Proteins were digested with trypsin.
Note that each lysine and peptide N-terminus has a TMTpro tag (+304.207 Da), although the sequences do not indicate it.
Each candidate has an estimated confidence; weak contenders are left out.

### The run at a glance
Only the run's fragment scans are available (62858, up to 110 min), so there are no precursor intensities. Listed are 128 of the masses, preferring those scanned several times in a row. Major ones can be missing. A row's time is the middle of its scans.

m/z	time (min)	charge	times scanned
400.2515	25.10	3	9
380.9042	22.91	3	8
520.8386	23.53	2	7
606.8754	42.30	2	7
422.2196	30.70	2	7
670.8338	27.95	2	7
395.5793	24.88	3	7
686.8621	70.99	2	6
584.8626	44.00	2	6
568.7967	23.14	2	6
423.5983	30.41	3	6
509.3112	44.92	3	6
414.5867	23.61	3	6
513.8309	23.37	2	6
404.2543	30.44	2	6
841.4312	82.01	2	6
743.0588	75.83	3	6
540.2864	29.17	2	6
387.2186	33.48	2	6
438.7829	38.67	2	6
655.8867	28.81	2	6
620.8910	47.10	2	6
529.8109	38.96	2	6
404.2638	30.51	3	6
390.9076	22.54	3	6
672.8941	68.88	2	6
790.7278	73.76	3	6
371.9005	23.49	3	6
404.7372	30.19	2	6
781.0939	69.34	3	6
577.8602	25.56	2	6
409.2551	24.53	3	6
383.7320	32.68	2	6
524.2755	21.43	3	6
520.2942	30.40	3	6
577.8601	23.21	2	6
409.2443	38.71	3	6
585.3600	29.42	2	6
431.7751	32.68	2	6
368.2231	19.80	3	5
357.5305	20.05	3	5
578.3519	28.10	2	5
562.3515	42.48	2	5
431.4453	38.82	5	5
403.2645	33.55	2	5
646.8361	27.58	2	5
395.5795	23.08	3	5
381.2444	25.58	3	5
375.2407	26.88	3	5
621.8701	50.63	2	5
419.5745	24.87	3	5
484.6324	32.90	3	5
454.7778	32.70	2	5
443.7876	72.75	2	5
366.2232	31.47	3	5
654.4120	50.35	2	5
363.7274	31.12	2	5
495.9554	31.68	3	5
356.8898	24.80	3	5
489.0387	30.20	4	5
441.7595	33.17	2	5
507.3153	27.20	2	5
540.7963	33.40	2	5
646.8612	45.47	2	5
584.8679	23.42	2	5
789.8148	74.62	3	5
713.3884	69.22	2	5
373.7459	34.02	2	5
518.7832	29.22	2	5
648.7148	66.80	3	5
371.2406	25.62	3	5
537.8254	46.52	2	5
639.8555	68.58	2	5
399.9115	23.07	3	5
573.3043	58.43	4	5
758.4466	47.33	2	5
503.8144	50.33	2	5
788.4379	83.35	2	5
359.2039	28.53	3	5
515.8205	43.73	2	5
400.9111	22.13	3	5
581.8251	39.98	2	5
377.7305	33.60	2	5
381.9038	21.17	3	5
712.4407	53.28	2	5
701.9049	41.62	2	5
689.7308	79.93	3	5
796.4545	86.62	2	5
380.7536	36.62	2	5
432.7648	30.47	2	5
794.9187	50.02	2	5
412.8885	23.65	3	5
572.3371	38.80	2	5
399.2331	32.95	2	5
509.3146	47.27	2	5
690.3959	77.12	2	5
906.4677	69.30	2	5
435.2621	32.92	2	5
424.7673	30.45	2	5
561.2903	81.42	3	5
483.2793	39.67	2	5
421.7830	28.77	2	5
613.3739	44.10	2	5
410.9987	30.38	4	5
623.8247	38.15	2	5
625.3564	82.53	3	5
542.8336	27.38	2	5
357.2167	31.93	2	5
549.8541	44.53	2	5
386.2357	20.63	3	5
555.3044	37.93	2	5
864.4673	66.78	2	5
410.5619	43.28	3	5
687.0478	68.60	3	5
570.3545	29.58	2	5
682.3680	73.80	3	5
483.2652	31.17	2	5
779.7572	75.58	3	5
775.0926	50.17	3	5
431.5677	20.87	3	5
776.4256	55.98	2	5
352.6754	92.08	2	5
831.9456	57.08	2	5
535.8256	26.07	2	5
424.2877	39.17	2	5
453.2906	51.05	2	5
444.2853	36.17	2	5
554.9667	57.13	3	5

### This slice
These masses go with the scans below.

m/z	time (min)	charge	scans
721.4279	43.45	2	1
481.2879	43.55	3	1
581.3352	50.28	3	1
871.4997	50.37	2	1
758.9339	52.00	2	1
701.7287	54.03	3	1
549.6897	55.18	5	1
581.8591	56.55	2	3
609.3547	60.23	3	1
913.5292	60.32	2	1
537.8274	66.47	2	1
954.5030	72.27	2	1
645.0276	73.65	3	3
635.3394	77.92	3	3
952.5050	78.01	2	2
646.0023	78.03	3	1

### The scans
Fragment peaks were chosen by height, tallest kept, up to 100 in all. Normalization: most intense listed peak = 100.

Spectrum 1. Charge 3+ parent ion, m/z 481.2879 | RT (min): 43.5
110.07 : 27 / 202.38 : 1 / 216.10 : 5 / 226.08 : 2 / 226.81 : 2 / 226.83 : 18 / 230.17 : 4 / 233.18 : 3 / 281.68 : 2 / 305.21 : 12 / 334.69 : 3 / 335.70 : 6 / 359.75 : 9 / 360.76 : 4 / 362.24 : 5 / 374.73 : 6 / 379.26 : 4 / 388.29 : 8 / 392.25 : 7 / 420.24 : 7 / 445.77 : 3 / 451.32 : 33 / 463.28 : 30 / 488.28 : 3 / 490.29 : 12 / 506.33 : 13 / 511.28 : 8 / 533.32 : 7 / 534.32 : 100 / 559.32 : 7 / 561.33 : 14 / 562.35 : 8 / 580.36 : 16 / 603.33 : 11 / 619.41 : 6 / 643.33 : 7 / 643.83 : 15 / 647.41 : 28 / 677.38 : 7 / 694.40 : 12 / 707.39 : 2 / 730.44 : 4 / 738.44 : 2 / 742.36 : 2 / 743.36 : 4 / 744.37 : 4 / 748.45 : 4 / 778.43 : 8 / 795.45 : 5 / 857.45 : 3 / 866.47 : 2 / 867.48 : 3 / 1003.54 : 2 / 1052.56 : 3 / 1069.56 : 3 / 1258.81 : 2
Rank 1: SAAITNEK
Probability correct: 99%
Lower-ranked matches: n/a
Annotated peaks: 216.10 -> int TN, 281.68 -> y2-18^2, 305.21 -> intact tag, 392.25 -> b1, 451.32 -> y1, 463.28 -> b2, 490.29 -> y6^2, 506.33 -> a3, 534.32 -> b3, 562.35 -> y2-18, 580.36 -> y2, 619.41 -> a4, 647.41 -> b4, 677.38 -> y3-17, 694.40 -> y3, 730.44 -> b5-18, 748.45 -> b5, 778.43 -> y4-17, 795.45 -> y4

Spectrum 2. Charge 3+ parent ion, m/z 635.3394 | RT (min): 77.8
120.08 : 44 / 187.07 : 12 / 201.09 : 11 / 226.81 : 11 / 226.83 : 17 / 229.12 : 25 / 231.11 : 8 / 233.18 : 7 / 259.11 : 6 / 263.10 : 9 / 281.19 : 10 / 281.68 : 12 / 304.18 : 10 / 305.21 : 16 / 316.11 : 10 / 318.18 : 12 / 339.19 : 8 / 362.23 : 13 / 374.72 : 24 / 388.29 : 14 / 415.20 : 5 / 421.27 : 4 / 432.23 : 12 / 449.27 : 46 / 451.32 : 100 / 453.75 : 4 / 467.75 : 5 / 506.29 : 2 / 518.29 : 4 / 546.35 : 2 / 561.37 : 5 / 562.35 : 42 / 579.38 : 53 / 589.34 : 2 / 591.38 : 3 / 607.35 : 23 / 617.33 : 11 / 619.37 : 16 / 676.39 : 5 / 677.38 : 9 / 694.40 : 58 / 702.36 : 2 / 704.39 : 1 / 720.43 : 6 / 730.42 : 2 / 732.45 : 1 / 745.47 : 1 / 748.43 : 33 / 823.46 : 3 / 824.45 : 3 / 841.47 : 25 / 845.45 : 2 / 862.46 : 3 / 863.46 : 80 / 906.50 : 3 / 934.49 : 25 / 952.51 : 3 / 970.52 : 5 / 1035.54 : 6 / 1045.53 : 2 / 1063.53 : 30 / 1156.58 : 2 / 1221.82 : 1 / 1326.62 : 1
Rank 1: GSWLDAEFDQK
Probability correct: 99%
Lower-ranked matches: n/a
Annotated peaks: 120.08 -> imm F, 187.07 -> int DA, 201.09 -> int AE, 229.12 -> int LD, 263.10 -> int FD, 281.68 -> y2-17^2, 305.21 -> intact tag, 316.11 -> int DAE, 339.19 -> y3-17^2, 362.23 -> b1, 415.20 -> int WLD, 421.27 -> a2, 449.27 -> b2, 451.32 -> y1, 561.37 -> y2-18, 562.35 -> y2-17, 579.38 -> y2, 607.35 -> a3, 617.33 -> b3-18, 676.39 -> y3-18, 677.38 -> y3-17, 694.40 -> y3, 720.43 -> a4, 730.42 -> b4-18, 748.43 -> b4, 823.46 -> y4-18, 841.47 -> y4, 845.45 -> b5-18, 863.46 -> b5, 906.50 -> a6, 934.49 -> b6, 952.51 -> y5-18, 970.52 -> y5, 1035.54 -> a7, 1045.53 -> b7-18, 1063.53 -> b7, 1156.58 -> y7

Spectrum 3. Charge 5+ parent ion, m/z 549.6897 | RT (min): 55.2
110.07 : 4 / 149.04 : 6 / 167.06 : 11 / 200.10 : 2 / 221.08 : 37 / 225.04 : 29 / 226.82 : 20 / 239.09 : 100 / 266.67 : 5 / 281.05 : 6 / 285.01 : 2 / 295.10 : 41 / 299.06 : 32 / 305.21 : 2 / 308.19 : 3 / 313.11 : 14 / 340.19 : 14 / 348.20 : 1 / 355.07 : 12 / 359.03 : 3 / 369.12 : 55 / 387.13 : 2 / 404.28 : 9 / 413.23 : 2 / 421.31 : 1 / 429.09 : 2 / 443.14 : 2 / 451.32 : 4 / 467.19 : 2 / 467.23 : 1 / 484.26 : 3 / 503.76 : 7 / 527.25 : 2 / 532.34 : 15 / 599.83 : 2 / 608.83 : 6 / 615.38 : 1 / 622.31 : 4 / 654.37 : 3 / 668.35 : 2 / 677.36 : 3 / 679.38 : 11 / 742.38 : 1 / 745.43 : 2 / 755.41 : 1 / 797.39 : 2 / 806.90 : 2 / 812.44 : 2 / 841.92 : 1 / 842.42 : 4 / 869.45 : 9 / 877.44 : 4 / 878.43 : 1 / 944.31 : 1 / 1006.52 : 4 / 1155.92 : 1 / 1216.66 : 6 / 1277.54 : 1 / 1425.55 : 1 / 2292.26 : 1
Rank 1: VQM(ox)LAQAAEEHPLHGGTGIAHTR
Probability correct: 99%
Lower-ranked matches: n/a
Annotated peaks: 110.07 -> imm H, 305.21 -> intact tag, 404.28 -> b1, 413.23 -> y3, 467.23 -> y4-17, 484.26 -> y4, 503.76 -> y10^2, 532.34 -> b2, 599.83 -> y12-18^2, 608.83 -> y12^2, 615.38 -> b3-64, 654.37 -> y6, 668.35 -> y13-18^2, 677.36 -> y13^2, 679.38 -> b3, 755.41 -> y7, 797.39 -> y15-18^2, 812.44 -> y8, 841.92 -> y16^2, 869.45 -> y9, 877.44 -> y17^2, 1006.52 -> y10, 1216.66 -> y12

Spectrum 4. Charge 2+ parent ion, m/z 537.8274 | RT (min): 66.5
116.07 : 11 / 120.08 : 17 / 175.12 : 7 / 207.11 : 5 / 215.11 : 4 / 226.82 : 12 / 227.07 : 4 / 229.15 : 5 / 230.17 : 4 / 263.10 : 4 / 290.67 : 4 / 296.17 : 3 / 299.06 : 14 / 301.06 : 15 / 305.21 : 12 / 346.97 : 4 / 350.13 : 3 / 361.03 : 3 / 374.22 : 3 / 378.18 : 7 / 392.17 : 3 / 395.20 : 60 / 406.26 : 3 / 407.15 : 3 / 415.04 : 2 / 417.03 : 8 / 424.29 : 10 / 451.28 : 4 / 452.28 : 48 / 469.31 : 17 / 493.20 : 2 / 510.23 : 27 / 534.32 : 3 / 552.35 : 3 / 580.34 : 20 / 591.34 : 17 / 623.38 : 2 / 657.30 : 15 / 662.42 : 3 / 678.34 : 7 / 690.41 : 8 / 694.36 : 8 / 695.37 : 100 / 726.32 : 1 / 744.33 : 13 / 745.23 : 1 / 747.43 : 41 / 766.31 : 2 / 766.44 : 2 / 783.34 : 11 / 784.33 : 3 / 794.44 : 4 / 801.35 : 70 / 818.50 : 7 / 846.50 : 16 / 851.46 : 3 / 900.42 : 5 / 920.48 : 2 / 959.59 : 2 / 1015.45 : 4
Rank 1: TQGVGVLP
Probability correct: 90%
Lower-ranked matches: n/a
Annotated peaks: 116.07 -> y1, 229.15 -> y2, 305.21 -> intact tag, 406.26 -> b1, 534.32 -> b2, 591.34 -> b3, 662.42 -> a4, 690.41 -> b4, 747.43 -> b5, 818.50 -> a6, 846.50 -> b6, 959.59 -> b7

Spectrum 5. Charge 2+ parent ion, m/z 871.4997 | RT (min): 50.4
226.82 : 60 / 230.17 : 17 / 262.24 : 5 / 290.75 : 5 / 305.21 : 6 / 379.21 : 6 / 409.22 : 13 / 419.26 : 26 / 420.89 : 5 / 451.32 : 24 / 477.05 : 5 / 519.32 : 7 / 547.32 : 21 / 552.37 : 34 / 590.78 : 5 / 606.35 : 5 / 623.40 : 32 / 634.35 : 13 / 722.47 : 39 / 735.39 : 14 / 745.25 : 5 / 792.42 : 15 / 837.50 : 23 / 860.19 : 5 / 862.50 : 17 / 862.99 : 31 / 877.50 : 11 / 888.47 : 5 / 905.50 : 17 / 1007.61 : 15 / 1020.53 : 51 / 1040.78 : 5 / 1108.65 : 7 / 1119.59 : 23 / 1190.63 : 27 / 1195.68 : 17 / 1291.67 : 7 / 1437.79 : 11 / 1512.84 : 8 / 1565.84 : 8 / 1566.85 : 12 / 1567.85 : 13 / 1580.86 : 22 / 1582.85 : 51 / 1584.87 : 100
Rank 1: NQSTGIDVATK
Probability correct: 99%
Lower-ranked matches: n/a
Annotated peaks: 305.21 -> intact tag, 419.26 -> b1, 451.32 -> y1, 519.32 -> a2, 547.32 -> b2, 552.37 -> y2, 606.35 -> a3, 623.40 -> y3, 634.35 -> b3, 722.47 -> y4, 735.39 -> b4, 792.42 -> b5, 837.50 -> y5, 862.50 -> p-18^2, 862.99 -> p-17^2, 877.50 -> a6, 888.47 -> b6-17, 905.50 -> b6, 1007.61 -> y7, 1020.53 -> b7, 1108.65 -> y8, 1119.59 -> b8, 1190.63 -> b9, 1195.68 -> y9, 1291.67 -> b10

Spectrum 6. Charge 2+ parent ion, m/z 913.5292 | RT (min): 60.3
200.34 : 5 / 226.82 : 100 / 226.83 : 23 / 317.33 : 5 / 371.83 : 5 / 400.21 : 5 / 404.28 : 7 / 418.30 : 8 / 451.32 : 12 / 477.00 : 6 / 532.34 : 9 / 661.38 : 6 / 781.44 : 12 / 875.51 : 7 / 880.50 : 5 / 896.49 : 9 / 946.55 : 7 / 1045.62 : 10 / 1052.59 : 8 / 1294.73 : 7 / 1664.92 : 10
Rank 1: VQEITAVSNEK
Probability correct: 99%
Lower-ranked matches: n/a
Annotated peaks: 404.28 -> b1, 451.32 -> y1, 532.34 -> b2, 661.38 -> b3, 781.44 -> y4, 875.51 -> b5, 880.50 -> y5, 946.55 -> b6, 1045.62 -> b7, 1052.59 -> y7, 1294.73 -> y9

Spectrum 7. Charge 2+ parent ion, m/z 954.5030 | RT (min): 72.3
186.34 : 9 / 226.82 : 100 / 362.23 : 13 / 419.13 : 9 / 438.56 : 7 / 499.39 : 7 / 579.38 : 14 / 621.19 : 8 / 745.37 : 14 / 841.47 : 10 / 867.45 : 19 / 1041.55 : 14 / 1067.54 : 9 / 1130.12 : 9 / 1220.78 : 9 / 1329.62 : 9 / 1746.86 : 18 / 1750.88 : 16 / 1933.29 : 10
Rank 1: GSW(kyn)LDAEFDQK
Probability correct: 35%
Lower-ranked matches: n/a
Annotated peaks: 362.23 -> b1, 579.38 -> y2, 841.47 -> y4, 867.45 -> b5, 1041.55 -> y6, 1067.54 -> b7, 1329.62 -> b9

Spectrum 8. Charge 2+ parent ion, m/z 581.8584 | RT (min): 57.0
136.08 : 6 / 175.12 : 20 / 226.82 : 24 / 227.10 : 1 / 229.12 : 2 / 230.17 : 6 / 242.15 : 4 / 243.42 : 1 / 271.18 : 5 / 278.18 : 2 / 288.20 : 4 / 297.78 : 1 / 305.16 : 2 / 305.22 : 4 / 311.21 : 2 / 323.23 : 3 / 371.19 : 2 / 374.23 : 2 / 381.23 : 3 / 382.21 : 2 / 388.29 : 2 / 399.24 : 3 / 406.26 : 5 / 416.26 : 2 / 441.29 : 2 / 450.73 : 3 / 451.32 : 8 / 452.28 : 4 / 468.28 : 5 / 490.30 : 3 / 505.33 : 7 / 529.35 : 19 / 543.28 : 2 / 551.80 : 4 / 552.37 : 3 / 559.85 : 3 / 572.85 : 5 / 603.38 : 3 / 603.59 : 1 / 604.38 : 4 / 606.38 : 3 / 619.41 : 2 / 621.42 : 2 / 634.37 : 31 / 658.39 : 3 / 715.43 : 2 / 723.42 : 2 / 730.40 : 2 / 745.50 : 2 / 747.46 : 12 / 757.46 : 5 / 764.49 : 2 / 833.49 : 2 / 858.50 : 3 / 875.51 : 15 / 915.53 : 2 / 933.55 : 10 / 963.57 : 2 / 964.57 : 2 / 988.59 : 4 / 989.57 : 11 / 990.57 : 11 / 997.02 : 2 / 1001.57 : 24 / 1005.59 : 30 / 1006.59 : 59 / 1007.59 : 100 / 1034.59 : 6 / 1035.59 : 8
Rank 1: TVEIQIR
Probability correct: 99%
Lower-ranked matches: n/a
Annotated peaks: 175.12 -> y1, 271.18 -> y2-17, 288.20 -> y2, 305.22 -> intact tag, 371.19 -> int EIQ, 399.24 -> y3-17, 406.26 -> b1, 416.26 -> y3, 505.33 -> b2, 529.35 -> y4, 572.85 -> p-18^2, 606.38 -> a3, 634.37 -> b3, 658.39 -> y5, 747.46 -> b4, 757.46 -> y6, 875.51 -> b5

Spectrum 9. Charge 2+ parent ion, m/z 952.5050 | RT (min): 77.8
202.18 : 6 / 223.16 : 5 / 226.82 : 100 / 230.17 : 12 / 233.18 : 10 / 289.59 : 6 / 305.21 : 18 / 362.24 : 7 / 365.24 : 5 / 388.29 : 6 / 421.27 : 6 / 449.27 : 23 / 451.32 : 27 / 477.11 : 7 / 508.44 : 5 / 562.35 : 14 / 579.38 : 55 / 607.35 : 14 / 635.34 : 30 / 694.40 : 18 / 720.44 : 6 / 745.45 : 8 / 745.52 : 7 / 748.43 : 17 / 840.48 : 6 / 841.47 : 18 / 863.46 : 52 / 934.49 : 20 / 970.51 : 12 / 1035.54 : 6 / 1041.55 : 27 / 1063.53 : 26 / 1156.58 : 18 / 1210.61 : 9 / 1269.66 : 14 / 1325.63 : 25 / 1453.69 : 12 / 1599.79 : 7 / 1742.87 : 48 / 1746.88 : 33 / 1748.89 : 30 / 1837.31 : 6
Same neutral mass as scan 2, at another charge and at about the same time. The peaks in common include scan 2's b6, b7, y1, y2, y3, y4, y5 and y7.
Rank 1: GSWLDAEFDQK
Probability correct: 99%
Lower-ranked matches: n/a
Annotated peaks: 305.21 -> intact tag, 362.24 -> b1, 421.27 -> a2, 449.27 -> b2, 451.32 -> y1, 562.35 -> y2-17, 579.38 -> y2, 607.35 -> a3, 635.34 -> b3, 694.40 -> y3, 720.44 -> a4, 748.43 -> b4, 841.47 -> y4, 863.46 -> b5, 934.49 -> b6, 970.51 -> y5, 1035.54 -> a7, 1041.55 -> y6, 1063.53 -> b7, 1156.58 -> y7, 1210.61 -> b8, 1269.66 -> y8, 1325.63 -> b9, 1453.69 -> b10

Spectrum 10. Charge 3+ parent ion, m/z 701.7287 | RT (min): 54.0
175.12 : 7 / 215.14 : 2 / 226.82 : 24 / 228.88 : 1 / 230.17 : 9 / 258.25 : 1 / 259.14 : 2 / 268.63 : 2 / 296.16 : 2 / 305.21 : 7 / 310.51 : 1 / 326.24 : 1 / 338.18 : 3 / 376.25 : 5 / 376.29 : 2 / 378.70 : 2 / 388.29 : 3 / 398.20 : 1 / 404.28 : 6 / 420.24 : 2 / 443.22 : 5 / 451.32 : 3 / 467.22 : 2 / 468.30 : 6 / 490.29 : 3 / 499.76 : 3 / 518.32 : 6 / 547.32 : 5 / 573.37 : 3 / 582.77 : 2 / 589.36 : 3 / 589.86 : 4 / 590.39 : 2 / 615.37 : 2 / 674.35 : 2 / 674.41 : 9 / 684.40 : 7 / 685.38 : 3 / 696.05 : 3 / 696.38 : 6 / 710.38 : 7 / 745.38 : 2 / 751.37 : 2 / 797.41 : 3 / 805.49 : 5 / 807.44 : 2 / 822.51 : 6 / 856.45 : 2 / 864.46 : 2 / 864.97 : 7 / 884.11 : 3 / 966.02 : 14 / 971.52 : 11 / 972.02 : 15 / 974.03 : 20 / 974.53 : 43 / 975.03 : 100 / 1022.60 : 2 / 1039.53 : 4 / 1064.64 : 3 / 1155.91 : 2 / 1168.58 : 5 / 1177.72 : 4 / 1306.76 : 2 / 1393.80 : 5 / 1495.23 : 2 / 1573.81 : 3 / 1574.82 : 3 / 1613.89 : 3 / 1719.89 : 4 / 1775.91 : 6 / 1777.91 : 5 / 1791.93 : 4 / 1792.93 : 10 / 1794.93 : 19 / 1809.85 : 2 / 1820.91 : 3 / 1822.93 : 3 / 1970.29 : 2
Rank 1: ANGYSELEISQKR
Probability correct: 99%
Lower-ranked matches: n/a
Annotated peaks: 175.12 -> y1, 305.21 -> intact tag, 376.25 -> b1, 468.30 -> y5^2, 490.29 -> b2, 547.32 -> b3, 589.36 -> y7^2, 590.39 -> y2-17, 696.05 -> p-17^3, 696.38 -> p-17^3+i, 710.38 -> b4, 797.41 -> b5, 805.49 -> y4-17, 807.44 -> y11^2, 822.51 -> y4, 864.46 -> y12^2, 1039.53 -> b7, 1064.64 -> y6, 1168.58 -> b8, 1177.72 -> y7, 1306.76 -> y8, 1393.80 -> y9, 1613.89 -> y11

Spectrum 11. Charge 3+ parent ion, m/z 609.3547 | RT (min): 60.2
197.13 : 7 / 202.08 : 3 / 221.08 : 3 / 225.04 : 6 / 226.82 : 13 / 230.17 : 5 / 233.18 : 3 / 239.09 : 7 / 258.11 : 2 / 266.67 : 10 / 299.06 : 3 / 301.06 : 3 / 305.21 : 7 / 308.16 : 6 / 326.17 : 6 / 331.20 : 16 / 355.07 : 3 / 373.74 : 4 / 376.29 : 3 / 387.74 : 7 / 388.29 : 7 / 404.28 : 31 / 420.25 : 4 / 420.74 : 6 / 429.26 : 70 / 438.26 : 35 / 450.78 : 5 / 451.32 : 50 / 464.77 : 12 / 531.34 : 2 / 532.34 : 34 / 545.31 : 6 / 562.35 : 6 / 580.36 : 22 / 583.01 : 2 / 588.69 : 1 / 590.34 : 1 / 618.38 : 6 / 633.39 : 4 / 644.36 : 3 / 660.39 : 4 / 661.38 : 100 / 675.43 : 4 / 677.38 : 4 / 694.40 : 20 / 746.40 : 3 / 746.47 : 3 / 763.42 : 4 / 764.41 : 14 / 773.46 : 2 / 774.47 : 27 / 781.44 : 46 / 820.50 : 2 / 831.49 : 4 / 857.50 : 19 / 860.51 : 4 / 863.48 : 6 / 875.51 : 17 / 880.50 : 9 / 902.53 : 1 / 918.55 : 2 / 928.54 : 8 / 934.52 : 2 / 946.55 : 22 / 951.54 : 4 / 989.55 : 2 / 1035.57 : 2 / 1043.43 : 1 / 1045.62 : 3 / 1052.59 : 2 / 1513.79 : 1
Same neutral mass as scan 6, at another charge and at about the same time. Shared peaks include that scan's b3, b5, b6, b7, y1, y4, y5 and y7.
Rank 1: VQEITAVSNEK
Probability correct: 99%
Lower-ranked matches: n/a
Annotated peaks: 202.08 -> int SN, 258.11 -> int QE, 305.21 -> intact tag, 376.29 -> a1, 404.28 -> b1, 451.32 -> y1, 532.34 -> b2, 562.35 -> y2-18, 580.36 -> y2, 633.39 -> a3, 644.36 -> b3-17, 661.38 -> b3, 677.38 -> y3-17, 694.40 -> y3, 746.47 -> a4, 763.42 -> y4-18, 764.41 -> y4-17, 774.47 -> b4, 781.44 -> y4, 857.50 -> b5-18, 863.48 -> y5-17, 875.51 -> b5, 880.50 -> y5, 918.55 -> a6, 928.54 -> b6-18, 934.52 -> y6-17, 946.55 -> b6, 951.54 -> y6, 1035.57 -> y7-17, 1045.62 -> b7, 1052.59 -> y7

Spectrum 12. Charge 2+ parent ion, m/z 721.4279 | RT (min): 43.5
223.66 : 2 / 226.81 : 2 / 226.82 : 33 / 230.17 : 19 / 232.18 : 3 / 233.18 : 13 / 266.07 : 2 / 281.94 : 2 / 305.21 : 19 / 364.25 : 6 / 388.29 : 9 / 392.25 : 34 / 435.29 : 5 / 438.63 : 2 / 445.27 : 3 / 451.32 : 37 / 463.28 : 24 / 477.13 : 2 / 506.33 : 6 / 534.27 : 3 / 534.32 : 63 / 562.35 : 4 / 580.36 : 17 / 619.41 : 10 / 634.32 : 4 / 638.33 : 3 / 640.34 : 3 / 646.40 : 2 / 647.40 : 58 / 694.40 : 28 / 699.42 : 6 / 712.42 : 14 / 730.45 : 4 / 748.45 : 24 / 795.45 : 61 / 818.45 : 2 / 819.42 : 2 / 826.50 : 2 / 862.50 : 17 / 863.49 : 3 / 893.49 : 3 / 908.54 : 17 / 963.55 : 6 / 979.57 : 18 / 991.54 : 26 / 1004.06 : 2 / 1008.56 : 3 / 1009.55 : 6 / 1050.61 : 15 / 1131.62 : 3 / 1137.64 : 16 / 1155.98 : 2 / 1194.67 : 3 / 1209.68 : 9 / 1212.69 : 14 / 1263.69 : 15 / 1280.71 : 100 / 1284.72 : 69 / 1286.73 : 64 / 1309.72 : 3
The same neutral mass as scan 1, at another charge and at about the same time. Recurring here: scan 1's b2, b3, b4, b5, y1, y2, y3 and y4.
Rank 1: SAAITNEK
Probability correct: 99%
Lower-ranked matches: n/a
Annotated peaks: 305.21 -> intact tag, 364.25 -> a1, 392.25 -> b1, 435.29 -> a2, 445.27 -> b2-18, 451.32 -> y1, 463.28 -> b2, 506.33 -> a3, 534.32 -> b3, 562.35 -> y2-18, 580.36 -> y2, 619.41 -> a4, 647.40 -> b4, 694.40 -> y3, 712.42 -> p-18^2, 748.45 -> b5, 795.45 -> y4, 862.50 -> b6, 908.54 -> y5, 963.55 -> a7, 979.57 -> y6, 991.54 -> b7, 1050.61 -> y7

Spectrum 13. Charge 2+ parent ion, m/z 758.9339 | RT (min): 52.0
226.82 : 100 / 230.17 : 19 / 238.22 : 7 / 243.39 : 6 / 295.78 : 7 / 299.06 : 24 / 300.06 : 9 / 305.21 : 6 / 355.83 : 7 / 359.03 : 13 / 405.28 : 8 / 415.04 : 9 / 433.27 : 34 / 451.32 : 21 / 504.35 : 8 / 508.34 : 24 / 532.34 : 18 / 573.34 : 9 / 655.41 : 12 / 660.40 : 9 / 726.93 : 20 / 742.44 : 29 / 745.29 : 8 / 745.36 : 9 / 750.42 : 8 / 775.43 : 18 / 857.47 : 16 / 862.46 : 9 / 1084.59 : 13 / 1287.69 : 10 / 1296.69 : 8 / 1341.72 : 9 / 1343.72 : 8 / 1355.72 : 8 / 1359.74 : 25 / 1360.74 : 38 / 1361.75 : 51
Rank 1: QVQDSFGK
Probability correct: 99%
Lower-ranked matches: n/a
Annotated peaks: 305.21 -> intact tag, 405.28 -> a1, 433.27 -> b1, 451.32 -> y1, 504.35 -> a2, 508.34 -> y2, 532.34 -> b2, 655.41 -> y3, 660.40 -> b3, 742.44 -> y4, 750.42 -> p-17^2, 775.43 -> b4, 857.47 -> y5, 862.46 -> b5, 1084.59 -> y7

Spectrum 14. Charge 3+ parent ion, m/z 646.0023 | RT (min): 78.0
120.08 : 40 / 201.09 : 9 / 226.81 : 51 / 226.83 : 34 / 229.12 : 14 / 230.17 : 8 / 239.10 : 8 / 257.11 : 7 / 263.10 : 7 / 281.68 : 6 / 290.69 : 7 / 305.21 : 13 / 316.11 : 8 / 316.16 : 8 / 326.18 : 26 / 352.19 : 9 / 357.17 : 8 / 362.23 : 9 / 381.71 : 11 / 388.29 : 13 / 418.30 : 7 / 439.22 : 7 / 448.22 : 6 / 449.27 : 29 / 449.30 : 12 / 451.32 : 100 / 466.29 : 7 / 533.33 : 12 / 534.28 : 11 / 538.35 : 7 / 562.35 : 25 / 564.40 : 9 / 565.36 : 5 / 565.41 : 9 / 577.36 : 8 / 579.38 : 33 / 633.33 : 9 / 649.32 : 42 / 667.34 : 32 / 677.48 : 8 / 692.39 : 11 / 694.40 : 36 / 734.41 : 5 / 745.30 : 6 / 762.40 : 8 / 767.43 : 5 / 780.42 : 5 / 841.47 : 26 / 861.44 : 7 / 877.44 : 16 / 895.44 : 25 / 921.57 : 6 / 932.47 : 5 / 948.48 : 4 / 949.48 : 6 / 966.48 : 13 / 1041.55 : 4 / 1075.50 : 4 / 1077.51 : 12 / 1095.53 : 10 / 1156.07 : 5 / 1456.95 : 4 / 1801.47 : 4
Compared with scan 2, this peptide measures about 31.99 Da heavier. The peaks in common include scan 2's b1, b2, y1, y2, y3 and y4. Shifted by that mass: scan 2's b4 to 780.42, b5 to 895.44, b6 to 966.48, b7 to 1095.53.
Rank 1: GSW(diox)LDAEFDQK
Probability correct: 90%
Lower-ranked matches: n/a
Annotated peaks: 120.08 -> imm F, 201.09 -> int AE, 229.12 -> int LD, 263.10 -> int FD, 281.68 -> y2-17^2, 305.21 -> intact tag, 316.11 -> int DAE, 362.23 -> b1, 449.27 -> b2, 451.32 -> y1, 562.35 -> y2-17, 579.38 -> y2, 649.32 -> b3-18, 667.34 -> b3, 694.40 -> y3, 762.40 -> b4-18, 780.42 -> b4, 841.47 -> y4, 877.44 -> b5-18, 895.44 -> b5, 948.48 -> b6-18, 966.48 -> b6, 1041.55 -> y6, 1077.51 -> b7-18, 1095.53 -> b7

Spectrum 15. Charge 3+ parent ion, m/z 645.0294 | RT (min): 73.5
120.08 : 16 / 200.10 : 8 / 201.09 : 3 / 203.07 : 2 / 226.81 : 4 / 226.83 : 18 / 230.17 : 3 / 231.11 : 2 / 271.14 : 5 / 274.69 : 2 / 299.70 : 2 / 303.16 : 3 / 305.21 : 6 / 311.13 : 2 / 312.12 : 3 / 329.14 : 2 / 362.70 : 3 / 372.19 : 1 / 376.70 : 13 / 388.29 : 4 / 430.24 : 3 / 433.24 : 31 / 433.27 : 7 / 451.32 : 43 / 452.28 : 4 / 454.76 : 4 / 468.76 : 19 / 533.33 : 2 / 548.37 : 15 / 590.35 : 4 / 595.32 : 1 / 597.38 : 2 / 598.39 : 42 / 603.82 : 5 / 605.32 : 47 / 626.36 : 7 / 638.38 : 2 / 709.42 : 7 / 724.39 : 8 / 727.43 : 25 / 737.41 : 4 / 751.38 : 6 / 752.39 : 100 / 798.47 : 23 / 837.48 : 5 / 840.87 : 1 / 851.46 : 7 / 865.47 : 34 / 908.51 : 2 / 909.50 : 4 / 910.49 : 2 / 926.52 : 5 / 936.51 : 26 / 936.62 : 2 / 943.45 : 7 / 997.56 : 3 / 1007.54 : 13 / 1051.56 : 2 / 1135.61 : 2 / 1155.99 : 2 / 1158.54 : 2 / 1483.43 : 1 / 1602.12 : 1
Rank 1: QGDFLAAQAEFK
Probability correct: 99%
Lower-ranked matches: n/a
Annotated peaks: 120.08 -> imm F, 200.10 -> int AQ, 201.09 -> int AE, 271.14 -> int AAQ, 299.70 -> y2^2, 305.21 -> intact tag, 311.13 -> int QAE-18, 329.14 -> int QAE, 433.27 -> b1, 451.32 -> y1, 454.76 -> y5-18^2, 598.39 -> y2, 605.32 -> b3, 709.42 -> y3-18, 724.39 -> a4, 727.43 -> y3, 752.39 -> b4, 798.47 -> y4, 837.48 -> a5, 865.47 -> b5, 908.51 -> y5-18, 909.50 -> y5-17, 926.52 -> y5, 936.51 -> b6, 997.56 -> y6, 1007.54 -> b7, 1135.61 -> b8

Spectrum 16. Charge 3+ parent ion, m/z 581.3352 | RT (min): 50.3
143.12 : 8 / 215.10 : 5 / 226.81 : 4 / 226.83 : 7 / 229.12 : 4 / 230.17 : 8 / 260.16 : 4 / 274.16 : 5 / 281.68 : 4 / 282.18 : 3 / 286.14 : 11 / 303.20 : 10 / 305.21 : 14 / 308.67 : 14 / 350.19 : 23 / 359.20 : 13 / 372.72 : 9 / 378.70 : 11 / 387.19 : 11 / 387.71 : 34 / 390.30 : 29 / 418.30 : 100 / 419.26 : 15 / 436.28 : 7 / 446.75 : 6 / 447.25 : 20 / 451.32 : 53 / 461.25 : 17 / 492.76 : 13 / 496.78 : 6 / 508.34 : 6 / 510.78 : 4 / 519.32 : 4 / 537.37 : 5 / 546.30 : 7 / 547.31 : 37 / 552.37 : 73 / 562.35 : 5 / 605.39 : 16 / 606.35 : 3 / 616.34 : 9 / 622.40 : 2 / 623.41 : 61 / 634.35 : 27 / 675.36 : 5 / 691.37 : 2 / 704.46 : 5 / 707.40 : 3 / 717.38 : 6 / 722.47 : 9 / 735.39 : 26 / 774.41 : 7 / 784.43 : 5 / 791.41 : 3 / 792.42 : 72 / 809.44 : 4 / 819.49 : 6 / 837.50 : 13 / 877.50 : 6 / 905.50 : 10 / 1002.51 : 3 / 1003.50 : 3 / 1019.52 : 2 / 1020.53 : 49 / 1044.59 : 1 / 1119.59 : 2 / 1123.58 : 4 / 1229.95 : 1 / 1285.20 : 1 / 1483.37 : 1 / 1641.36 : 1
The same neutral mass as scan 5, at another charge and at about the same time. Shared peaks include that scan's b6, b7, b8, y1, y2, y3, y4 and y5.
Rank 1: NQSTGIDVATK
Probability correct: 99%
Lower-ranked matches: n/a
Annotated peaks: 215.10 -> int DV, 229.12 -> int ID, 286.14 -> int GID, 303.20 -> y3-18^2, 305.21 -> intact tag, 387.19 -> int TGID, 419.26 -> b1, 451.32 -> y1, 519.32 -> a2, 547.31 -> b2, 552.37 -> y2, 605.39 -> y3-18, 606.35 -> a3, 616.34 -> b3-18, 623.41 -> y3, 634.35 -> b3, 704.46 -> y4-18, 707.40 -> a4, 717.38 -> b4-18, 722.47 -> y4, 735.39 -> b4, 774.41 -> b5-18, 792.42 -> b5, 819.49 -> y5-18, 837.50 -> y5, 877.50 -> a6, 905.50 -> b6, 1002.51 -> b7-18, 1003.50 -> b7-17, 1020.53 -> b7, 1119.59 -> b8

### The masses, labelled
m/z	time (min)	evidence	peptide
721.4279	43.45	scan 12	SAAITNEK
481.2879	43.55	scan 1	SAAITNEK
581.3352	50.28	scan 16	NQSTGIDVATK
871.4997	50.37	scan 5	NQSTGIDVATK
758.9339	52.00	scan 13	QVQDSFGK
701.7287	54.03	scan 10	ANGYSELEISQKR
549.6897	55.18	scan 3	VQM(ox)LAQAAEEHPLHGGTGIAHTR
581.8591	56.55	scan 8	TVEIQIR
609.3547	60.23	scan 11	VQEITAVSNEK
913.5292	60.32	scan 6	VQEITAVSNEK
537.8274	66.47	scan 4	TQGVGVLP
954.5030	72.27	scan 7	GSW(kyn)LDAEFDQK (only a guess)
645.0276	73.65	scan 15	QGDFLAAQAEFK
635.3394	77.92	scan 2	GSWLDAEFDQK
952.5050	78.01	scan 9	GSWLDAEFDQK
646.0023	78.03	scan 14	GSW(diox)LDAEFDQK